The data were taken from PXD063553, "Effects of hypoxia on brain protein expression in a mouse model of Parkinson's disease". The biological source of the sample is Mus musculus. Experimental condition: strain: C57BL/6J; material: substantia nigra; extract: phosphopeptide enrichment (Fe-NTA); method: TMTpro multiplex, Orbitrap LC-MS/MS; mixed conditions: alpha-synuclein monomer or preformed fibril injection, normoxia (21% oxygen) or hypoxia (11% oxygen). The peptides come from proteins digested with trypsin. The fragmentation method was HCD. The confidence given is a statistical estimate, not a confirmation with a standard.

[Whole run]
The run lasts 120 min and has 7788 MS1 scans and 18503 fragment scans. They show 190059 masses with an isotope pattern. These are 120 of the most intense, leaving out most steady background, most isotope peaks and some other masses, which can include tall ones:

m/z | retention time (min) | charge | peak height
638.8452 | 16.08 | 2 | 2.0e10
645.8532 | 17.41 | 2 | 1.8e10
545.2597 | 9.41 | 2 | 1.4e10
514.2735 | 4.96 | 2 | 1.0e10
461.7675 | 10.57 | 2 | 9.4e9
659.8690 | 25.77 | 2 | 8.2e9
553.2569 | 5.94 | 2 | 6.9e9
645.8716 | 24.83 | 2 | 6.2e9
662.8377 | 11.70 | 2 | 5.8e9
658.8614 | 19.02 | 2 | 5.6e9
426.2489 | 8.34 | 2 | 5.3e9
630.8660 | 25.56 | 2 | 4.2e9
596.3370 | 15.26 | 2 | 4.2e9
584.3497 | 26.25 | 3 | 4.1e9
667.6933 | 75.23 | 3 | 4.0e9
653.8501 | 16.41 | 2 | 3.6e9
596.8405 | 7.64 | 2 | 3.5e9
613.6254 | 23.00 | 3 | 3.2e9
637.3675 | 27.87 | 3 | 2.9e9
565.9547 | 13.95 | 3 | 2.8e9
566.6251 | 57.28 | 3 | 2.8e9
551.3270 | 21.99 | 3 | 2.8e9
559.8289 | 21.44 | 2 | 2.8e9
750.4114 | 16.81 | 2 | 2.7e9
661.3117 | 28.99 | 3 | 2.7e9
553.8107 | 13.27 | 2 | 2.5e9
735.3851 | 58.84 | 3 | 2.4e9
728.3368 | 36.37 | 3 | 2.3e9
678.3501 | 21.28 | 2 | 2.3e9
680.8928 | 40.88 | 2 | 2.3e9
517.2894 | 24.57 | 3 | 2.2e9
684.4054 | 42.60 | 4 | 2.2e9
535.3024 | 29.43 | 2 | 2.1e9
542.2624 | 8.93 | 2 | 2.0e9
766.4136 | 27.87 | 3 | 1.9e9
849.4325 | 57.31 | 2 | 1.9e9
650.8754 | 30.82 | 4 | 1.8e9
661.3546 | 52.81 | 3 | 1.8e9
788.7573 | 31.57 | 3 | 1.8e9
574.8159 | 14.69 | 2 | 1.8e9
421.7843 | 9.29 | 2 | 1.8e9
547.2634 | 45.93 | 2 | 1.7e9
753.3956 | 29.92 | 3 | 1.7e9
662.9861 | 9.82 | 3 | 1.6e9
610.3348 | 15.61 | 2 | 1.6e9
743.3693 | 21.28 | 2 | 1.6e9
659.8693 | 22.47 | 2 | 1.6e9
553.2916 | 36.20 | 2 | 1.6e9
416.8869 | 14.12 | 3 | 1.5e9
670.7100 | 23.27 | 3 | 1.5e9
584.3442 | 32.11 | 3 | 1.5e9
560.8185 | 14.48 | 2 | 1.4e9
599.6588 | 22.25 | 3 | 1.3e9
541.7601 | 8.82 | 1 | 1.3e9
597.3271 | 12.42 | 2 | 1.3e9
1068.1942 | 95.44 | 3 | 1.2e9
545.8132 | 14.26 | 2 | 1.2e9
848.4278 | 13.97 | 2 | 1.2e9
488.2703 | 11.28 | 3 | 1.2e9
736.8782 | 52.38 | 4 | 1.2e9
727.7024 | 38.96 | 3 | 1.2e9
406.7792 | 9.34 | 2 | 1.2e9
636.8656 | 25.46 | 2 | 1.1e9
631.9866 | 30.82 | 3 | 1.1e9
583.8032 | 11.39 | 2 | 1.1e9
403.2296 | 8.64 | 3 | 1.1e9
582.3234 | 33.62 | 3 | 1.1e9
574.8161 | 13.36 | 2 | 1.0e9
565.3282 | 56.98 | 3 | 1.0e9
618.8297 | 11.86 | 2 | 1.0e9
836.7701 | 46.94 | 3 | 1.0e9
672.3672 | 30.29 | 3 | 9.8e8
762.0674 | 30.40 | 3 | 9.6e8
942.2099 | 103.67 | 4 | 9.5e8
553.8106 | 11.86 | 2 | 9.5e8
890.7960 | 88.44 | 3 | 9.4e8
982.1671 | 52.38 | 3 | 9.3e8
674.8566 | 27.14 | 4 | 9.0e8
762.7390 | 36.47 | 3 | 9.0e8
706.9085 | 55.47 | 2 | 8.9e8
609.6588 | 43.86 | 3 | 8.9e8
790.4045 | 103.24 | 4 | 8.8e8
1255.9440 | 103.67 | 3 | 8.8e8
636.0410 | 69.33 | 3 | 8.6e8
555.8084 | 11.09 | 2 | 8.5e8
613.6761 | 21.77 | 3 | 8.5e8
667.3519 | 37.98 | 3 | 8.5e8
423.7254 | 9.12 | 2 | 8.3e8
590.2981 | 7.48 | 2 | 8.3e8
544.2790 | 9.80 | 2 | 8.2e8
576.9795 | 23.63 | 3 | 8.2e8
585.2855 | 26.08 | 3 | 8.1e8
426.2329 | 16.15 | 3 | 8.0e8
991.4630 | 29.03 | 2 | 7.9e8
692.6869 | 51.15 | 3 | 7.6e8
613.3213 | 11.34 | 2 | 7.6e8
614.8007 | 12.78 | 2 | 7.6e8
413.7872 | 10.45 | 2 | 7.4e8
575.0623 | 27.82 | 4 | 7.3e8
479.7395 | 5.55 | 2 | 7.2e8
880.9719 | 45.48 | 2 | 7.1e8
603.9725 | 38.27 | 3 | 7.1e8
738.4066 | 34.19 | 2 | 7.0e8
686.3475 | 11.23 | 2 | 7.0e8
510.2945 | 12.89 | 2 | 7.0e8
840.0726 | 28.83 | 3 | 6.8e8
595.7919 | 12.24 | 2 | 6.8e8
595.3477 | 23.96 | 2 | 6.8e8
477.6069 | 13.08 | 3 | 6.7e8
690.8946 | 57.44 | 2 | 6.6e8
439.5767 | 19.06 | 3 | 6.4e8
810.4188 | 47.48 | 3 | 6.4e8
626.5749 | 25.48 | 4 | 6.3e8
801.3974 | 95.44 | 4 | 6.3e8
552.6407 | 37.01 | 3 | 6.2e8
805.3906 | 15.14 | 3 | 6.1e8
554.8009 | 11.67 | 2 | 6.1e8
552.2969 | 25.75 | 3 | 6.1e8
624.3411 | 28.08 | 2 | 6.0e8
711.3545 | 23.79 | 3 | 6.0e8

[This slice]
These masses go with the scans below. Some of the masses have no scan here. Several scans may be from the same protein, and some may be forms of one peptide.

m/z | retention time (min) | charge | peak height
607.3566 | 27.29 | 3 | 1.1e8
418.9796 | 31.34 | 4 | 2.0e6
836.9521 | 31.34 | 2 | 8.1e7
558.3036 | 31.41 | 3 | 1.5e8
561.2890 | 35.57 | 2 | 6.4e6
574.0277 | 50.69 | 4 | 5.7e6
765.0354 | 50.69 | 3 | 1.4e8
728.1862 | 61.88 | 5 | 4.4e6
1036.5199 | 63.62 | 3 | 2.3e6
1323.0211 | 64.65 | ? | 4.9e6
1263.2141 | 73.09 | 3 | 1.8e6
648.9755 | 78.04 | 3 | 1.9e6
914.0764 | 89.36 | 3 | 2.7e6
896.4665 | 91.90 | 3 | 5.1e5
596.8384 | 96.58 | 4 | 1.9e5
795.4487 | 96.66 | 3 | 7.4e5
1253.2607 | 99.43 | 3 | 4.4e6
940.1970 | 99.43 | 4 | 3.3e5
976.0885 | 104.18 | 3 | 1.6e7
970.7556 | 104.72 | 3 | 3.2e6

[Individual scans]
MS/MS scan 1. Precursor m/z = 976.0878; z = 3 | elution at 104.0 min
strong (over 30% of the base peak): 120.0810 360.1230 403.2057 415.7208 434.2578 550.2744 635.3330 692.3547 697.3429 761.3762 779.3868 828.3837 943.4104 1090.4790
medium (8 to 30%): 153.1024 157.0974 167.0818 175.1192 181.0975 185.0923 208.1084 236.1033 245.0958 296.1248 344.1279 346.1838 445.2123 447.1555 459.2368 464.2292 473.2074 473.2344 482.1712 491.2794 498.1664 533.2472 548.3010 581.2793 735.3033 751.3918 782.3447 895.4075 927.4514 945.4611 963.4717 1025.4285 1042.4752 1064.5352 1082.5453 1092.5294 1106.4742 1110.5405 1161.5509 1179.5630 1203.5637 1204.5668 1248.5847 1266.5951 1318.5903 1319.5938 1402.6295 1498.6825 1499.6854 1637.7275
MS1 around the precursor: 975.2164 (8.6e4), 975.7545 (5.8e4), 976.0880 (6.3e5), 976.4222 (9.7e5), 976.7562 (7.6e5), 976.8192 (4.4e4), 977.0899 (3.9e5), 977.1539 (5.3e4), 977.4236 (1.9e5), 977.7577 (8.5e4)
Proposed peptide: (tmtpro)-EGGSGSPSFSS(ph)PM(ox)DIFDMFFGGGGR
Chance of being right: 80%
Lower-ranked matches: (tmtpro)-EGGSGSPSFS(ph)SPM(ox)DIFDMFFGGGGR - 15%
Protein: DnaJ homolog subfamily A member 4 (Dnaja4, Q9JMC3)
Assigned peaks (first sequence):
| m/z | ion |
|---|---|
| 120.0810 | immonium F |
| 157.0974 | SP-CO internal |
| 167.0818 | SP-H2O internal |
| 175.1192 | y1 |
| 185.0923 | SP internal |
| 245.0958 | PM(ox) internal |
| 346.1838 | y4 |
| 360.1230 | PM(ox)D internal |
| 403.2057 | y5 |
| 434.2578 | b1 |
| 473.2074 | PM(ox)DI internal |
| 491.2794 | b2 |
| 533.2472 | y6-NH3 |
| 548.3010 | b3 |
| 550.2744 | y6 |
| 635.3330 | b4 |
| 692.3547 | b5 |
| 697.3429 | y7 |
| 735.3033 | PM(ox)DIFD internal |
| 751.3918 | a6 |
| 761.3762 | b6-H2O |
| 779.3868 | b6 |
| 828.3837 | y8 |
| 943.4104 | y9 |
| 945.4611 | b8-H2O |
| 963.4717 | b8 |
| 1082.5453 | a9 |
| 1090.4790 | y10 |
| 1092.5294 | b9-H2O |
| 1110.5405 | b9 |
| 1179.5630 | b10-H2O |
| 1203.5637 | y11 |
| 1204.5668 | y11 13C |
| 1266.5951 | b11-H3PO4 |
| 1318.5903 | y12 |
| 1319.5938 | y12 13C |
| 1498.6825 | y14-CH4SO |
| 1499.6854 | y14-CH4SO 13C |

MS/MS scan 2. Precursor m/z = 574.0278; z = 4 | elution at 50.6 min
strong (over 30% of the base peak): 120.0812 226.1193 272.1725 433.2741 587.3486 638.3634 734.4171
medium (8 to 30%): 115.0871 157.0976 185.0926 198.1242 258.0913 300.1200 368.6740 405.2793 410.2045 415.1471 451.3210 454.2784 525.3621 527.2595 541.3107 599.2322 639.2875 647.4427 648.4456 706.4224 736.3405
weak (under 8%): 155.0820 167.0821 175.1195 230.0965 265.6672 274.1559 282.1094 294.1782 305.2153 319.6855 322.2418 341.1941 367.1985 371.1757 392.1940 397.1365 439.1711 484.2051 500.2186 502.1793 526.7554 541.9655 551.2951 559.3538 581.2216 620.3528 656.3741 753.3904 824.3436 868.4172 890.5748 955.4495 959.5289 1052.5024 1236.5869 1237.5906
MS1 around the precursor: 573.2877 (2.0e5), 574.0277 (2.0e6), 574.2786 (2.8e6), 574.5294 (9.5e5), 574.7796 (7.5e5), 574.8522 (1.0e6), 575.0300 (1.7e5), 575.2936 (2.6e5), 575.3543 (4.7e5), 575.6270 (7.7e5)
Proposed peptide: (tmtpro)-QPGFPQPSPSDDPSLS(ph)PR
Chance of being right: 99%
Protein: Protein phosphatase 1 regulatory subunit 14A (Ppp1r14a, Q91VC7)
Assigned peaks:
| m/z | ion |
|---|---|
| 120.0812 | immonium F |
| 155.0820 | PG internal |
| 157.0976 | PS-CO internal |
| 167.0821 | PS-H2O internal |
| 175.1195 | y1 |
| 185.0926 | PS internal |
| 198.1242 | PQ-CO internal |
| 226.1193 | PQ internal |
| 272.1725 | y2 |
| 282.1094 | PSD-H2O internal |
| 300.1200 | PSD internal |
| 305.2153 | intact tag |
| 319.6855 | y6-H3PO4(2+) |
| 341.1941 | y3-H3PO4 |
| 368.6740 | y6(2+) |
| 405.2793 | a1 |
| 410.2045 | PQPS internal |
| 415.1471 | PSDD internal |
| 433.2741 | b1 |
| 439.1711 | y3 |
| 454.2784 | y4-H3PO4 |
| 484.2051 | PSPSD internal |
| 526.7554 | y10-H3PO4(2+) |
| 527.2595 | PGFPQ internal |
| 541.3107 | y5-H3PO4 |
| 559.3538 | a3 |
| 587.3486 | b3 |
| 599.2322 | PSPSDD internal |
| 638.3634 | y6-H3PO4 |
| 639.2875 | y5 |
| 706.4224 | a4 |
| 734.4171 | b4 |
| 736.3405 | y6 |
| 753.3904 | y7-H3PO4 |
| 868.4172 | y8-H3PO4 |
| 955.4495 | y9-H3PO4 |
| 959.5289 | b6 |
| 1052.5024 | y10-H3PO4 |
| 1236.5869 | y12-H3PO4 |
| 1237.5906 | y12-H3PO4 13C |

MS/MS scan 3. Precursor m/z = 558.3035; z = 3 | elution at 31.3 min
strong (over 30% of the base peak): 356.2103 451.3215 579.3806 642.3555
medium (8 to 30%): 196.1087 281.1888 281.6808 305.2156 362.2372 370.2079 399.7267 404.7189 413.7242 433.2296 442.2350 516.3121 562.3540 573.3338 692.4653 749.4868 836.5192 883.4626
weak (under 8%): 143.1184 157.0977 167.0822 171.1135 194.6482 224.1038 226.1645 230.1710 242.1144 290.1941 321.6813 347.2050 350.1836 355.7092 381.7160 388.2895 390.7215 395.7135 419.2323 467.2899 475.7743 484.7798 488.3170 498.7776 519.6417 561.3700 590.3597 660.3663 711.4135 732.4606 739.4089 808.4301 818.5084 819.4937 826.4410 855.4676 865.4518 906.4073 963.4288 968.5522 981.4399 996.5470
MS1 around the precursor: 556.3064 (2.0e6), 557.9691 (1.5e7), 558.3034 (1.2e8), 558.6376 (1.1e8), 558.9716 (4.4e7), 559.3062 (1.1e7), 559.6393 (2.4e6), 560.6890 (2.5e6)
Proposed peptide: (tmtpro)-GPGGS(ph)PSGLQK(tmtpro)
Chance of being right: 99%
Protein: Protein phosphatase 1 regulatory subunit 14A (Ppp1r14a, Q91VC7)
Assigned peaks:
| m/z | ion |
|---|---|
| 143.1184 | GL-CO internal |
| 171.1135 | GL internal |
| 224.1038 | PSG-H2O internal |
| 226.1645 | y1(2+) |
| 242.1144 | PSG internal |
| 281.6808 | y2-NH3(2+) |
| 290.1941 | y2(2+) |
| 305.2156 | intact tag |
| 362.2372 | b1 |
| 451.3215 | y1 |
| 467.2899 | y6(2+) |
| 488.3170 | a3 |
| 516.3121 | b3 |
| 561.3700 | y2-H2O |
| 562.3540 | y2-NH3 |
| 573.3338 | b4 |
| 579.3806 | y2 |
| 642.3555 | b5-H3PO4 |
| 692.4653 | y3 |
| 732.4606 | y4-NH3 |
| 739.4089 | b6-H3PO4 |
| 749.4868 | y4 |
| 818.5084 | y5-H2O |
| 819.4937 | y5-NH3 |
| 826.4410 | b7-H3PO4 |
| 836.5192 | y5 |
| 883.4626 | b8-H3PO4 |
| 906.4073 | b7-H2O |
| 963.4288 | b8-H2O |
| 981.4399 | b8 |
| 996.5470 | b9-H3PO4 |

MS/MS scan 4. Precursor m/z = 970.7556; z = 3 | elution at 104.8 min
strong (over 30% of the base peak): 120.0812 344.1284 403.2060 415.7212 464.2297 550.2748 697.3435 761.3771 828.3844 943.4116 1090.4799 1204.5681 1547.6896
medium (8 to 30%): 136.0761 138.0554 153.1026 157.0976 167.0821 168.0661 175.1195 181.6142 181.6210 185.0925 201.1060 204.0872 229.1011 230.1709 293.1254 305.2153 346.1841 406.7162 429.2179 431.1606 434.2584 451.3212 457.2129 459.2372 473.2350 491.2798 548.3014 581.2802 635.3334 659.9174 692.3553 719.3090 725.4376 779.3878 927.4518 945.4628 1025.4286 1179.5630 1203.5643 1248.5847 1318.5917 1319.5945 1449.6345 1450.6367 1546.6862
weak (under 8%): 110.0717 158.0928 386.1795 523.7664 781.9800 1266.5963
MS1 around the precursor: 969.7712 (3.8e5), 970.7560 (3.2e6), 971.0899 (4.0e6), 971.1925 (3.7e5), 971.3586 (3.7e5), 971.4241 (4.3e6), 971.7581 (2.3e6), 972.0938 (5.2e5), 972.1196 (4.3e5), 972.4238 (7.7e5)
Proposed peptide: (tmtpro)-EGGSGS(ph)PSFSSPMDIFDMFFGGGGR
Chance of being right: 80%
Lower-ranked matches: (tmtpro)-EGGSGSPS(ph)FSSPMDIFDMFFGGGGR - 15%
Protein: DnaJ homolog subfamily A member 4 (Dnaja4, Q9JMC3)
Assigned peaks (first sequence):
| m/z | ion |
|---|---|
| 120.0812 | immonium F |
| 157.0976 | PS-CO internal |
| 158.0928 | y1-NH3 |
| 167.0821 | PS-H2O internal |
| 175.1195 | y1 |
| 185.0925 | PS internal |
| 201.1060 | PM-CO internal |
| 229.1011 | PM internal |
| 305.2153 | intact tag |
| 344.1284 | PMD internal |
| 346.1841 | y4 |
| 386.1795 | y5-NH3 |
| 403.2060 | y5 |
| 431.1606 | SPMD internal |
| 434.2584 | b1 |
| 457.2129 | PMDI internal |
| 491.2798 | b2 |
| 548.3014 | b3 |
| 550.2748 | y6 |
| 635.3334 | b4 |
| 692.3553 | b5 |
| 697.3435 | y7 |
| 719.3090 | PMDIFD internal |
| 761.3771 | b6-H3PO4 |
| 828.3844 | y8 |
| 943.4116 | y9 |
| 945.4628 | b8-H3PO4 |
| 1025.4286 | b8-H2O |
| 1090.4799 | y10 |
| 1179.5630 | b10-H3PO4 |
| 1203.5643 | y11 |
| 1204.5681 | y11 13C |
| 1266.5963 | b11-H3PO4 |
| 1318.5917 | y12 |
| 1319.5945 | y12 13C |
| 1449.6345 | y13 |
| 1450.6367 | y13 13C |
| 1546.6862 | y14 |
| 1547.6896 | y14 13C |

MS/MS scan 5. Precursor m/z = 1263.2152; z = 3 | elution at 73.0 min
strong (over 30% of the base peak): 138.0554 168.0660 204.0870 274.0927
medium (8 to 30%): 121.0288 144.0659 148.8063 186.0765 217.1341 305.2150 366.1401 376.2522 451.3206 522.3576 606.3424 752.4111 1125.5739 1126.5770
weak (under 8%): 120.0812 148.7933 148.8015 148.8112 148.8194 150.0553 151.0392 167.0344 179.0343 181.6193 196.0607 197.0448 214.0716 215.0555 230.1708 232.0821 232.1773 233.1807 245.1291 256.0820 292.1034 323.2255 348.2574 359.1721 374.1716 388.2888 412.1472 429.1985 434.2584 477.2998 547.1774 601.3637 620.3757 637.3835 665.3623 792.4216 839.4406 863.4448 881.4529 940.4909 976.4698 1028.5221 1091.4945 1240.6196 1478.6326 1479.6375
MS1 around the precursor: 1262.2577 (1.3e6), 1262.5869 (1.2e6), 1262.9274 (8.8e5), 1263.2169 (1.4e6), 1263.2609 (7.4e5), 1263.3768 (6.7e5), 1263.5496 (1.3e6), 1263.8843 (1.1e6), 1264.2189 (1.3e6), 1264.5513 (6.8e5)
Proposed peptide: unidentified

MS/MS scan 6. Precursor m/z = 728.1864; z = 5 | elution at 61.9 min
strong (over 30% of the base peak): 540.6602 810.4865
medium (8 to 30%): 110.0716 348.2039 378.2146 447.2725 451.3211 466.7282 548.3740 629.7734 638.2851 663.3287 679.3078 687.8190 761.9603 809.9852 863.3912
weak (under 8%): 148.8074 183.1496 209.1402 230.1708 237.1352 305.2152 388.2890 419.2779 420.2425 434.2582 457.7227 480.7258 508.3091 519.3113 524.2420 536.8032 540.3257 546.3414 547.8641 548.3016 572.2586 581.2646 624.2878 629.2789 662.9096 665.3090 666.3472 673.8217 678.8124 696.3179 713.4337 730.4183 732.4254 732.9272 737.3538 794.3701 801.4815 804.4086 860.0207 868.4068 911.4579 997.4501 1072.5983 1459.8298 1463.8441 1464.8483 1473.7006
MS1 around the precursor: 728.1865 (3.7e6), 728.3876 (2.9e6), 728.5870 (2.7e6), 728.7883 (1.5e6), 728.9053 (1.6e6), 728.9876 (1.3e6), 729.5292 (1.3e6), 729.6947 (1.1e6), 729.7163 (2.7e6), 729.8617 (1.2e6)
Proposed peptide: (tmtpro)-ENDMS(ph)PSNNVVPIHVPPTTENK(tmtpro)PK(tmtpro)
Chance of being right: 98%
Protein: Ras-related protein Rab-11A (Rab11a, P62492)
Assigned peaks:
| m/z | ion |
|---|---|
| 110.0716 | immonium H |
| 209.1402 | HV-CO internal |
| 237.1352 | HV internal |
| 305.2152 | intact tag |
| 348.2039 | PIH internal |
| 434.2582 | b1 |
| 447.2725 | VPIH internal |
| 451.3211 | y1 |
| 508.3091 | y8(3+) |
| 540.6602 | y9(3+) |
| 547.8641 | y4(2+) |
| 548.3016 | b2 |
| 548.3740 | y2 |
| 662.9096 | y6(2+) |
| 663.3287 | b3 |
| 713.4337 | y7(2+) |
| 761.9603 | y8(2+) |
| 794.3701 | b4 |
| 801.4815 | y9-H2O(2+) |
| 810.4865 | y9(2+) |
| 860.0207 | y10(2+) |
| 863.3912 | b5-H3PO4 |
| 1473.7006 | b11-H3PO4 |

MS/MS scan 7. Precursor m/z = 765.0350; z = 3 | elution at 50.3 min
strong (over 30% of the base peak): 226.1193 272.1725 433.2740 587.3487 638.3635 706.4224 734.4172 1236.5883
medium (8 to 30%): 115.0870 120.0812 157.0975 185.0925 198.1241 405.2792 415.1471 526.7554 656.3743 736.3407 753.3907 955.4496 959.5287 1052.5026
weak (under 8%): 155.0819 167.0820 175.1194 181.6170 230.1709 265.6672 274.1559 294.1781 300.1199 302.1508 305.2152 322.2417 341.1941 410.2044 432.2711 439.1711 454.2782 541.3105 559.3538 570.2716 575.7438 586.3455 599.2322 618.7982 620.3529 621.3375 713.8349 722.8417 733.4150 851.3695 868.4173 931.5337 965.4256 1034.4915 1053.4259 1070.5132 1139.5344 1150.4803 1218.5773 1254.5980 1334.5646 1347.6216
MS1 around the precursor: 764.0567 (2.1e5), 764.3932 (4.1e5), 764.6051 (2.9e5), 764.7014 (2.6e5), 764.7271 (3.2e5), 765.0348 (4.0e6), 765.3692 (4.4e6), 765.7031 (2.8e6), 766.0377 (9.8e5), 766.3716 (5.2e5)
Same neutral mass as scan 2, in a different charge state and at about the same time. The peaks in common include that scan's b1, b3, b4, b6, y1, y2, y3 and y6.
Proposed peptide: (tmtpro)-QPGFPQPSPSDDPSLS(ph)PR
Chance of being right: 99%
Protein: Protein phosphatase 1 regulatory subunit 14A (Ppp1r14a, Q91VC7)
Assigned peaks:
| m/z | ion |
|---|---|
| 120.0812 | immonium F |
| 155.0819 | PG internal |
| 157.0975 | PS-CO internal |
| 167.0820 | PS-H2O internal |
| 175.1194 | y1 |
| 185.0925 | PS internal |
| 198.1241 | PQ-CO internal |
| 226.1193 | PQ internal |
| 272.1725 | y2 |
| 300.1199 | PSD internal |
| 302.1508 | PGF internal |
| 305.2152 | intact tag |
| 341.1941 | y3-H3PO4 |
| 405.2792 | a1 |
| 410.2044 | PQPS internal |
| 415.1471 | PSDD internal |
| 433.2740 | b1 |
| 439.1711 | y3 |
| 454.2782 | y4-H3PO4 |
| 526.7554 | y10-H3PO4(2+) |
| 541.3105 | y5-H3PO4 |
| 559.3538 | a3 |
| 570.2716 | y11-H3PO4(2+) |
| 575.7438 | y10(2+) |
| 587.3487 | b3 |
| 599.2322 | PSPSDD internal |
| 618.7982 | y12-H3PO4(2+) |
| 638.3635 | y6-H3PO4 |
| 706.4224 | a4 |
| 734.4172 | b4 |
| 736.3407 | y6 |
| 753.3907 | y7-H3PO4 |
| 851.3695 | y7 |
| 868.4173 | y8-H3PO4 |
| 931.5337 | a6 |
| 955.4496 | y9-H3PO4 |
| 959.5287 | b6 |
| 1052.5026 | y10-H3PO4 |
| 1053.4259 | y9 |
| 1139.5344 | y11-H3PO4 |
| 1150.4803 | y10 |
| 1236.5883 | y12-H3PO4 |
| 1334.5646 | y12 |

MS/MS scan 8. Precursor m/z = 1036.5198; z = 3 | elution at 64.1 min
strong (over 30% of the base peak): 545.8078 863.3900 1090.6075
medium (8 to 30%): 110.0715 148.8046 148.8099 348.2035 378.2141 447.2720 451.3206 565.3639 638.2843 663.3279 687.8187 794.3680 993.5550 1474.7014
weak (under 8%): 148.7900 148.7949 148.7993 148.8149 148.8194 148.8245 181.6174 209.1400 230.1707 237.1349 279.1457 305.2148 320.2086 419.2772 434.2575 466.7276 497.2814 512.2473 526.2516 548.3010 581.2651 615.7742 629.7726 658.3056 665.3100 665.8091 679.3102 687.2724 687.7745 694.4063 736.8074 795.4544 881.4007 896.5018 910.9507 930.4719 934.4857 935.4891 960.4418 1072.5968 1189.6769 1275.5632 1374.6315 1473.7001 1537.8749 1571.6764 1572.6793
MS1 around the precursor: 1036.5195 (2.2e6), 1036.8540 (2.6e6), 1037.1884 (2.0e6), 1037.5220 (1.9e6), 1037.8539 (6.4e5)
Relative to scan 6, the neutral mass is about 529.36 Da lighter. Recurring here: scan 6's b1, b2, b3, b4 and y1. Moved by the same mass, divided by the ion's charge: that scan's y8(2+) to 497.2814 (y6(2+) here), y9(2+) to 545.8078 (y7(2+) here).
Proposed peptide: (tmtpro)-ENDMSPS(ph)NNVVPIHVPPTTENK(tmtpro)
Chance of being right: 75%
Lower-ranked matches: (tmtpro)-ENDMS(ph)PSNNVVPIHVPPTTENK(tmtpro) - 20%
Protein: Ras-related protein Rab-11A (Rab11a, P62492)
Assigned peaks (first sequence):
| m/z | ion |
|---|---|
| 110.0715 | immonium H |
| 209.1400 | HV-CO internal |
| 237.1349 | HV internal |
| 305.2148 | intact tag |
| 348.2035 | PIH internal |
| 434.2575 | b1 |
| 447.2720 | VPIH internal |
| 451.3206 | y1 |
| 497.2814 | y6(2+) |
| 526.2516 | PPTTE internal |
| 545.8078 | y7(2+) |
| 548.3010 | b2 |
| 565.3639 | y2 |
| 663.3279 | b3 |
| 694.4063 | y3 |
| 794.3680 | b4 |
| 795.4544 | y4 |
| 863.3900 | b5-H2O |
| 881.4007 | b5 |
| 896.5018 | y5 |
| 910.9507 | b14-H3PO4(2+) |
| 960.4418 | b6-H2O |
| 993.5550 | y6 |
| 1072.5968 | y7-H2O |
| 1090.6075 | y7 |
| 1189.6769 | y8 |
| 1275.5632 | b9-H3PO4 |
| 1374.6315 | b10-H3PO4 |
| 1473.7001 | b11-H3PO4 |
| 1474.7014 | b11-H3PO4 13C |
| 1571.6764 | b11 |
| 1572.6793 | b11 13C |

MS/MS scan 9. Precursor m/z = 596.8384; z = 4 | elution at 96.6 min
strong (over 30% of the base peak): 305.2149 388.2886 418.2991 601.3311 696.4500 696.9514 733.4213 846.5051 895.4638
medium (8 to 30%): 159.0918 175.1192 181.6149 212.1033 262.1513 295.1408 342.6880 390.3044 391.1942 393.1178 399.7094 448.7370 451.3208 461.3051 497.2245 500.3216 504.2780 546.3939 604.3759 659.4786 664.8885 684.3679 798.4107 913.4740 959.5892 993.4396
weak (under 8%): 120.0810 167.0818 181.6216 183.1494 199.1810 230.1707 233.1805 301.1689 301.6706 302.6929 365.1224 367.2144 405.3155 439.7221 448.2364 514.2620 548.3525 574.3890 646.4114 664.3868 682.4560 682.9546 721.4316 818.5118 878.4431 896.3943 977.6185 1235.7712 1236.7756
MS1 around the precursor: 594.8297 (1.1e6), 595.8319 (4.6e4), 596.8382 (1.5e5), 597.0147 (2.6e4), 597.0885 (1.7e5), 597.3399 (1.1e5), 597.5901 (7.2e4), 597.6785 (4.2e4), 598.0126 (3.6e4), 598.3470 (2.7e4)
Proposed peptide: (tmtpro)-LWELLK(tmtpro)PNT(ph)PLESR
Chance of being right: 99%
Protein: ELMO domain-containing protein 1 (Elmod1, Q3V1U8)
Assigned peaks:
| m/z | ion |
|---|---|
| 159.0918 | immonium W |
| 175.1192 | y1 |
| 212.1033 | PN internal |
| 262.1513 | y2 |
| 301.1689 | y5(2+) |
| 305.2149 | intact tag |
| 342.6880 | y6-H3PO4(2+) |
| 390.3044 | a1 |
| 391.1942 | y3 |
| 393.1178 | PNT(ph) internal |
| 399.7094 | y7-H3PO4(2+) |
| 418.2991 | b1 |
| 448.2364 | y8-H3PO4(2+) |
| 448.7370 | y8-H3PO4(2+) 13C |
| 497.2245 | y8(2+) |
| 504.2780 | y4 |
| 546.3939 | LK(tmtpro) internal |
| 601.3311 | y5 |
| 604.3759 | b2 |
| 659.4786 | LLK(tmtpro) internal |
| 664.3868 | y9-H3PO4(2+) |
| 684.3679 | y6-H3PO4 |
| 696.4500 | b6(2+) |
| 696.9514 | b6(2+) 13C |
| 733.4213 | b3 |
| 798.4107 | y7-H3PO4 |
| 818.5118 | a4 |
| 846.5051 | b4 |
| 895.4638 | y8-H3PO4 |
| 896.3943 | y7 |
| 959.5892 | b5 |
| 993.4396 | y8 |

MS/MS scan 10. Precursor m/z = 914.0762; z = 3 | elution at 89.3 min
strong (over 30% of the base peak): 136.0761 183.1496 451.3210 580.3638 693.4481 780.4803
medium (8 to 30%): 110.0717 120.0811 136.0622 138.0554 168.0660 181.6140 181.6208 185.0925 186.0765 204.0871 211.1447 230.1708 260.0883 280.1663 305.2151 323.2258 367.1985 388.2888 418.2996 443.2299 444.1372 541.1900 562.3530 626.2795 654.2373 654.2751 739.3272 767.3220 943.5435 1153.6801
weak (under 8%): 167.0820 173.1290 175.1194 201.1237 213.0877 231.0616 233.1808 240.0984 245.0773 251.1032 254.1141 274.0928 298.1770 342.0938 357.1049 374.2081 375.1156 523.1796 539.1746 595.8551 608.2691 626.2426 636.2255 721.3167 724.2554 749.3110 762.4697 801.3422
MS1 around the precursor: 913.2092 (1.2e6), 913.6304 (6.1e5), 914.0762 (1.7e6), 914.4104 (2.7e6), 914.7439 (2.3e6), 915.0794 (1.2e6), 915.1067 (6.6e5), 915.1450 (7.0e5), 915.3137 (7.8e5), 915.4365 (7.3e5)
Proposed peptide: (ac)-ASGDDS(ph)PIFEDDESPLYSLEK(tmtpro)
Chance of being right: 60%
Lower-ranked matches: (ac)-ASGDDSPIFEDDES(ph)PLYSLEK(tmtpro) - 20%; (ac)-AS(ph)GDDSPIFEDDESPLYSLEK(tmtpro) - 5%
Protein: Fas apoptotic inhibitory molecule 1 (Faim, D3Z3C1)
Assigned peaks (first sequence):
| m/z | ion |
|---|---|
| 120.0811 | immonium F |
| 136.0761 | immonium Y |
| 167.0820 | SP-H2O internal |
| 173.1290 | SL-CO internal |
| 183.1496 | PI-CO internal |
| 185.0925 | SP internal |
| 201.1237 | SL internal |
| 211.1447 | PI internal |
| 231.0616 | DD internal |
| 240.0984 | b3-H2O |
| 245.0773 | ED internal |
| 251.1032 | YS internal |
| 260.0883 | SGD internal |
| 280.1663 | SPL-H2O internal |
| 298.1770 | SPL internal |
| 305.2151 | intact tag |
| 374.2081 | PLY internal |
| 375.1156 | SGDD internal |
| 451.3210 | y1 |
| 562.3530 | y2-H2O |
| 580.3638 | y2 |
| 654.2373 | b7-H3PO4 |
| 693.4481 | y3 |
| 762.4697 | y4-H2O |
| 767.3220 | b8-H3PO4 |
| 780.4803 | y4 |
| 943.5435 | y5 |
| 1153.6801 | y7 |

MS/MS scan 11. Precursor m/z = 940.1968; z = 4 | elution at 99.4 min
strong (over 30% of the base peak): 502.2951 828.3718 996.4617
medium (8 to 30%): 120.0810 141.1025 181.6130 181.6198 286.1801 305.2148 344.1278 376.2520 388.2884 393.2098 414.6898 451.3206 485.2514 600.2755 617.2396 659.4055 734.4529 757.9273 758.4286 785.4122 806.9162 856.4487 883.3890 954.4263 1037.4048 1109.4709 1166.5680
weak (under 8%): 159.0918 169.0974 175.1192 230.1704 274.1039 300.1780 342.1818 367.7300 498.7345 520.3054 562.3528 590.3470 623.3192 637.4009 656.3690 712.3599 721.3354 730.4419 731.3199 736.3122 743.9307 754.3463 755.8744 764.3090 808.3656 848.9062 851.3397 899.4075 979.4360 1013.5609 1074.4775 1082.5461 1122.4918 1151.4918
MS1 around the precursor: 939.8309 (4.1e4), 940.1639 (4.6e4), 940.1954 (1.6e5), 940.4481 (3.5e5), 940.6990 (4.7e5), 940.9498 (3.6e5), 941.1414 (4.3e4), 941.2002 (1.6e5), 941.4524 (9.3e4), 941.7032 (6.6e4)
Proposed peptide: (tmtpro)-AGS(ph)PGEAPEK(tmtpro)PPFC(cam)DFSEGLPAPMDFYR
Chance of being right: 99%
Protein: Pleckstrin homology domain-containing family M member 2 (Plekhm2, Q80TQ5)
Assigned peaks:
| m/z | ion |
|---|---|
| 120.0810 | immonium F |
| 141.1025 | AP-CO internal |
| 169.0974 | AP internal |
| 175.1192 | y1 |
| 274.1039 | SEG internal |
| 305.2148 | intact tag |
| 342.1818 | PPF internal |
| 344.1278 | PMD internal |
| 376.2520 | b1 |
| 414.6898 | y6(2+) |
| 485.2514 | y3 |
| 498.7345 | y8(2+) |
| 502.2951 | b3-H3PO4 |
| 562.3528 | EK(tmtpro) internal |
| 600.2755 | b3 |
| 617.2396 | PPFC(cam)D internal |
| 656.3690 | b5-H3PO4 |
| 659.4055 | PEK(tmtpro) internal |
| 730.4419 | APEK(tmtpro) internal |
| 731.3199 | y5 |
| 754.3463 | b5 |
| 757.9273 | b10-H3PO4(2+) |
| 758.4286 | b10-H3PO4(2+) 13C |
| 764.3090 | PPFC(cam)DF internal |
| 785.4122 | b6-H3PO4 |
| 806.9162 | b10(2+) |
| 828.3718 | y6 |
| 856.4487 | b7-H3PO4 |
| 883.3890 | b6 |
| 899.4075 | y7 |
| 954.4263 | b7 |
| 979.4360 | y8-NH3 |
| 996.4617 | y8 |
| 1082.5461 | b9-H3PO4 |
| 1166.5680 | y10 |

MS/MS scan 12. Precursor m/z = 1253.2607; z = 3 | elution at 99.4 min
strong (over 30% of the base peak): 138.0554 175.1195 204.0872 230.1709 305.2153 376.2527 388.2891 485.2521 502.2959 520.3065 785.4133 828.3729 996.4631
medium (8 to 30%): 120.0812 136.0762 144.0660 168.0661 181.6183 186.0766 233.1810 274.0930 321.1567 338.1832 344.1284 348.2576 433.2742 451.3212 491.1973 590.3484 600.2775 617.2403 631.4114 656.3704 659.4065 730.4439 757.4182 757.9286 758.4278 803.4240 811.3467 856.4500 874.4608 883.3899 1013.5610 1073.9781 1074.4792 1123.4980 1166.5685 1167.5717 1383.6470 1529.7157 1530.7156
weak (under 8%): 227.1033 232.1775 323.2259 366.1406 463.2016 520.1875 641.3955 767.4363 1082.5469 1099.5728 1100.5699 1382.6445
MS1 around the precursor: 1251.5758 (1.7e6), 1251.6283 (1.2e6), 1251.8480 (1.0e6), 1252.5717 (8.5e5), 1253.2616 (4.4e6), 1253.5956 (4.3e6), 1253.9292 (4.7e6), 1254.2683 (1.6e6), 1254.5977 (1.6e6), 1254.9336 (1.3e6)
Same neutral mass as scan 11, at another charge and at about the same time. Recurring here: that scan's b1, b3, b6, y1, y3, y6, y8 and y10.
Proposed peptide: (tmtpro)-AGS(ph)PGEAPEK(tmtpro)PPFC(cam)DFSEGLPAPMDFYR
Chance of being right: 99%
Protein: Pleckstrin homology domain-containing family M member 2 (Plekhm2, Q80TQ5)
Assigned peaks:
| m/z | ion |
|---|---|
| 120.0812 | immonium F |
| 136.0762 | immonium Y |
| 175.1195 | y1 |
| 227.1033 | PE internal |
| 305.2153 | intact tag |
| 321.1567 | y2-NH3 |
| 338.1832 | y2 |
| 344.1284 | PMD internal |
| 348.2576 | a1 |
| 376.2527 | b1 |
| 433.2742 | b2 |
| 485.2521 | y3 |
| 491.1973 | PMDF internal |
| 502.2959 | b3-H3PO4 |
| 520.1875 | PFC(cam)D internal |
| 600.2775 | b3 |
| 617.2403 | PPFC(cam)D internal |
| 641.3955 | PEK(tmtpro)-H2O internal |
| 656.3704 | b5-H3PO4 |
| 659.4065 | PEK(tmtpro) internal |
| 730.4439 | APEK(tmtpro) internal |
| 757.9286 | b10-H3PO4(2+) |
| 758.4278 | b10-H3PO4(2+) 13C |
| 785.4133 | b6-H3PO4 |
| 811.3467 | y6-NH3 |
| 828.3729 | y6 |
| 856.4500 | b7-H3PO4 |
| 883.3899 | b6 |
| 996.4631 | y8 |
| 1082.5469 | b9-H3PO4 |
| 1166.5685 | y10 |
| 1167.5717 | y10 13C |
| 1382.6445 | y12 |
| 1383.6470 | y12 13C |
| 1529.7157 | y13 |
| 1530.7156 | y13 13C |

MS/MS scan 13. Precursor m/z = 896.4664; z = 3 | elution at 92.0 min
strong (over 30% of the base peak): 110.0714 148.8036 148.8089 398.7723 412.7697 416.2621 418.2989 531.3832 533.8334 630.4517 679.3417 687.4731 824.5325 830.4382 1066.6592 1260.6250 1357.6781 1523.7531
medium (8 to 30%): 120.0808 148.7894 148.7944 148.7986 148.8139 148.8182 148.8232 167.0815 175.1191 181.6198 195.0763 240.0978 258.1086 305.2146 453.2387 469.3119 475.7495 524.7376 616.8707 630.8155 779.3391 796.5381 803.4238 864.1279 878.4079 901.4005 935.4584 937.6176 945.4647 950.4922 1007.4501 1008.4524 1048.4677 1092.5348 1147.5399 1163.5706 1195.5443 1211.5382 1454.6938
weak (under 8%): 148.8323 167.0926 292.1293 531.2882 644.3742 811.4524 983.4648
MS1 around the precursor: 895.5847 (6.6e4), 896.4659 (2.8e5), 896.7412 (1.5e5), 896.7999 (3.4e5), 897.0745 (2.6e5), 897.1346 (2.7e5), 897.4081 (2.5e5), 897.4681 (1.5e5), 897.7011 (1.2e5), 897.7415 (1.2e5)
Proposed peptide: (tmtpro)-ILVGHLEPS(ph)PPAFDGELDLQR
Chance of being right: 99%
Protein: Zinc finger protein 219 (Znf219, Q6IQX8)
Assigned peaks:
| m/z | ion |
|---|---|
| 110.0714 | immonium H |
| 120.0808 | immonium F |
| 175.1191 | y1 |
| 305.2146 | intact tag |
| 412.7697 | b5(2+) |
| 416.2621 | y3 |
| 418.2989 | b1 |
| 469.3119 | b6(2+) |
| 531.2882 | y4 |
| 531.3832 | b2 |
| 533.8334 | b7(2+) |
| 616.8707 | b9-H3PO4(2+) |
| 630.4517 | b3 |
| 630.8155 | y11(2+) |
| 644.3742 | y5 |
| 679.3417 | y12(2+) |
| 687.4731 | b4 |
| 796.5381 | a5 |
| 824.5325 | b5 |
| 830.4382 | y7 |
| 937.6176 | b6 |
| 945.4647 | y8 |
| 1066.6592 | b7 |
| 1092.5348 | y9 |
| 1163.5706 | y10 |
| 1260.6250 | y11 |
| 1357.6781 | y12 |
| 1523.7531 | y14-H3PO4 |

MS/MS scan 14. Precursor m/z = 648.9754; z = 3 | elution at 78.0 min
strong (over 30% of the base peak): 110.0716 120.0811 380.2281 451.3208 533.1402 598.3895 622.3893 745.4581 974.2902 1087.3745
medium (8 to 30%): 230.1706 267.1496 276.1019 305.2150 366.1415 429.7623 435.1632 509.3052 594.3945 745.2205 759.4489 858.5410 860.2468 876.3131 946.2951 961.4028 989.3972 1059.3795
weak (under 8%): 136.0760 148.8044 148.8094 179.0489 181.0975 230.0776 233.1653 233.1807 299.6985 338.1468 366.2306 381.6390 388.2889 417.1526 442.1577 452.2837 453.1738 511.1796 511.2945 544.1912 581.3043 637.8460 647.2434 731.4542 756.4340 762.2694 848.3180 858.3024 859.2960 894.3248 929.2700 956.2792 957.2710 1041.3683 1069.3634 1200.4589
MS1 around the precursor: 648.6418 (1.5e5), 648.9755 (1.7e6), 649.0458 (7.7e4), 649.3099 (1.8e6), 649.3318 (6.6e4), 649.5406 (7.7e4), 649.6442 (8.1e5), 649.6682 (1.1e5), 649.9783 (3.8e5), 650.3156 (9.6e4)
Proposed peptide: (ac)-GEHS(ph)PDDNIIFFK(tmtpro)
Chance of being right: 99%
Protein: Metal regulatory transcription factor 1 (Mtf1, Q07243)
Assigned peaks:
| m/z | ion |
|---|---|
| 110.0716 | immonium H |
| 120.0811 | immonium F |
| 230.0776 | DN internal |
| 299.6985 | y2(2+) |
| 305.2150 | intact tag |
| 338.1468 | a3 |
| 366.1415 | b3 |
| 381.6390 | b7-H3PO4(2+) |
| 435.1632 | b4-H3PO4 |
| 442.1577 | PDDN internal |
| 451.3208 | y1 |
| 533.1402 | b4 |
| 544.1912 | b9(2+) |
| 598.3895 | y2 |
| 647.2434 | b6-H3PO4 |
| 745.2205 | b6 |
| 745.4581 | y3 |
| 762.2694 | b7-H3PO4 |
| 858.5410 | y4 |
| 860.2468 | b7 |
| 876.3131 | b8-H3PO4 |
| 946.2951 | a8 |
| 956.2792 | b8-H2O |
| 957.2710 | b8-NH3 |
| 974.2902 | b8 |
| 989.3972 | b9-H3PO4 |
| 1059.3795 | a9 |
| 1069.3634 | b9-H2O |
| 1087.3745 | b9 |
| 1200.4589 | b10 |

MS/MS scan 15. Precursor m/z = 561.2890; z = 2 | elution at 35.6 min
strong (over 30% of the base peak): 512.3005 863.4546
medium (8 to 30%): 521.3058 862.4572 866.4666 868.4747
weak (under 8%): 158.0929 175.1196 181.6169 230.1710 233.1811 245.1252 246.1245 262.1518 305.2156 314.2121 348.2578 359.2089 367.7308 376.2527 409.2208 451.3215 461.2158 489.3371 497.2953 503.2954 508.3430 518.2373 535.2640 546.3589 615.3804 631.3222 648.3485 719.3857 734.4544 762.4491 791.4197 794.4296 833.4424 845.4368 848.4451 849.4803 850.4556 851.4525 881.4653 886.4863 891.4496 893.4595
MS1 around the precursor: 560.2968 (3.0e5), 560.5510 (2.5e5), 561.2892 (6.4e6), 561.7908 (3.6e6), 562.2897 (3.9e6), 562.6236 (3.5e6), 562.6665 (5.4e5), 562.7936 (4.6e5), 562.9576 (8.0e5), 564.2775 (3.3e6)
Proposed peptide: (tmtpro)-ALGS(ph)FSR
Chance of being right: 98%
Protein: Microtubule-associated protein (Map4, A0A0G2JG35)
Assigned peaks:
| m/z | ion |
|---|---|
| 158.0929 | y1-NH3 |
| 175.1196 | y1 |
| 245.1252 | y2-NH3 |
| 262.1518 | y2 |
| 305.2156 | intact tag |
| 348.2578 | a1 |
| 376.2527 | b1 |
| 409.2208 | y3 |
| 489.3371 | b2 |
| 512.3005 | precursor-H3PO4(2+) |
| 535.2640 | y5-H3PO4 |
| 546.3589 | b3 |
| 615.3804 | b4-H3PO4 |
| 648.3485 | y6-H3PO4 |
| 762.4491 | b5-H3PO4 |
| 849.4803 | b6-H3PO4 |

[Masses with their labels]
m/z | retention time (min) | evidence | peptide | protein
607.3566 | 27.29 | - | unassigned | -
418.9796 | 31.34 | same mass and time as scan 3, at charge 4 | (tmtpro)-GPGGS(ph)PSGLQK(tmtpro) | Ppp1r14a
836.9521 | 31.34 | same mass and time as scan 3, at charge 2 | (tmtpro)-GPGGS(ph)PSGLQK(tmtpro) | Ppp1r14a
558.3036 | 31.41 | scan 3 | (tmtpro)-GPGGS(ph)PSGLQK(tmtpro) | Ppp1r14a
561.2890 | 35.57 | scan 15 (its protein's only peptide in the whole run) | (tmtpro)-ALGS(ph)FSR | Map4 (rests on one peptide)
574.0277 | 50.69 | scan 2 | (tmtpro)-QPGFPQPSPSDDPSLS(ph)PR | Ppp1r14a
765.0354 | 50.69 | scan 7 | (tmtpro)-QPGFPQPSPSDDPSLS(ph)PR | Ppp1r14a
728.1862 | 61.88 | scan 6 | (tmtpro)-ENDMS(ph)PSNNVVPIHVPPTTENK(tmtpro)PK(tmtpro) | Rab11a
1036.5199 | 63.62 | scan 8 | (tmtpro)-ENDMSPS(ph)NNVVPIHVPPTTENK(tmtpro) (site uncertain) | Rab11a
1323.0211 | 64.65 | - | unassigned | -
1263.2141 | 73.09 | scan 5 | unassigned | -
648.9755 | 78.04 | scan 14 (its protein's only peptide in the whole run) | (ac)-GEHS(ph)PDDNIIFFK(tmtpro) | Mtf1 (rests on one peptide)
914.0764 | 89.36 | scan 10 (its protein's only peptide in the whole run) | (ac)-ASGDDS(ph)PIFEDDESPLYSLEK(tmtpro) (site uncertain) | Faim (rests on one peptide)
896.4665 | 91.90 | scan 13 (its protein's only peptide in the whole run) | (tmtpro)-ILVGHLEPS(ph)PPAFDGELDLQR | Znf219 (rests on one peptide)
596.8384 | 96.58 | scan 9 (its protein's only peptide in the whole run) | (tmtpro)-LWELLK(tmtpro)PNT(ph)PLESR | Elmod1 (rests on one peptide)
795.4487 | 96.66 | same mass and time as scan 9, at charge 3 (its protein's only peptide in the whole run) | (tmtpro)-LWELLK(tmtpro)PNT(ph)PLESR | Elmod1 (rests on one peptide)
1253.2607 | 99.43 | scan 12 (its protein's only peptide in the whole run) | (tmtpro)-AGS(ph)PGEAPEK(tmtpro)PPFC(cam)DFSEGLPAPMDFYR | Plekhm2 (rests on one peptide)
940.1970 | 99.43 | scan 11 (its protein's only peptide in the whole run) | (tmtpro)-AGS(ph)PGEAPEK(tmtpro)PPFC(cam)DFSEGLPAPMDFYR | Plekhm2 (rests on one peptide)
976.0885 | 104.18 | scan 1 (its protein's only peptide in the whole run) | (tmtpro)-EGGSGSPSFSS(ph)PM(ox)DIFDMFFGGGGR (site uncertain) | Dnaja4 (rests on one peptide)
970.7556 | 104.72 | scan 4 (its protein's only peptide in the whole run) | (tmtpro)-EGGSGS(ph)PSFSSPMDIFDMFFGGGGR (site uncertain) | Dnaja4 (rests on one peptide)

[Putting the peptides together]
- Scans 2, 3 and 7: 2 peptides of Protein phosphatase 1 regulatory subunit 14A (Ppp1r14a, Q91VC7). These scans cover residues 22-32 and 121-138 of its 147 residues.
- Scans 6 and 8: 2 peptides of Ras-related protein Rab-11A (Rab11a, P62492). These scans cover residues 186-209 of its 216 residues.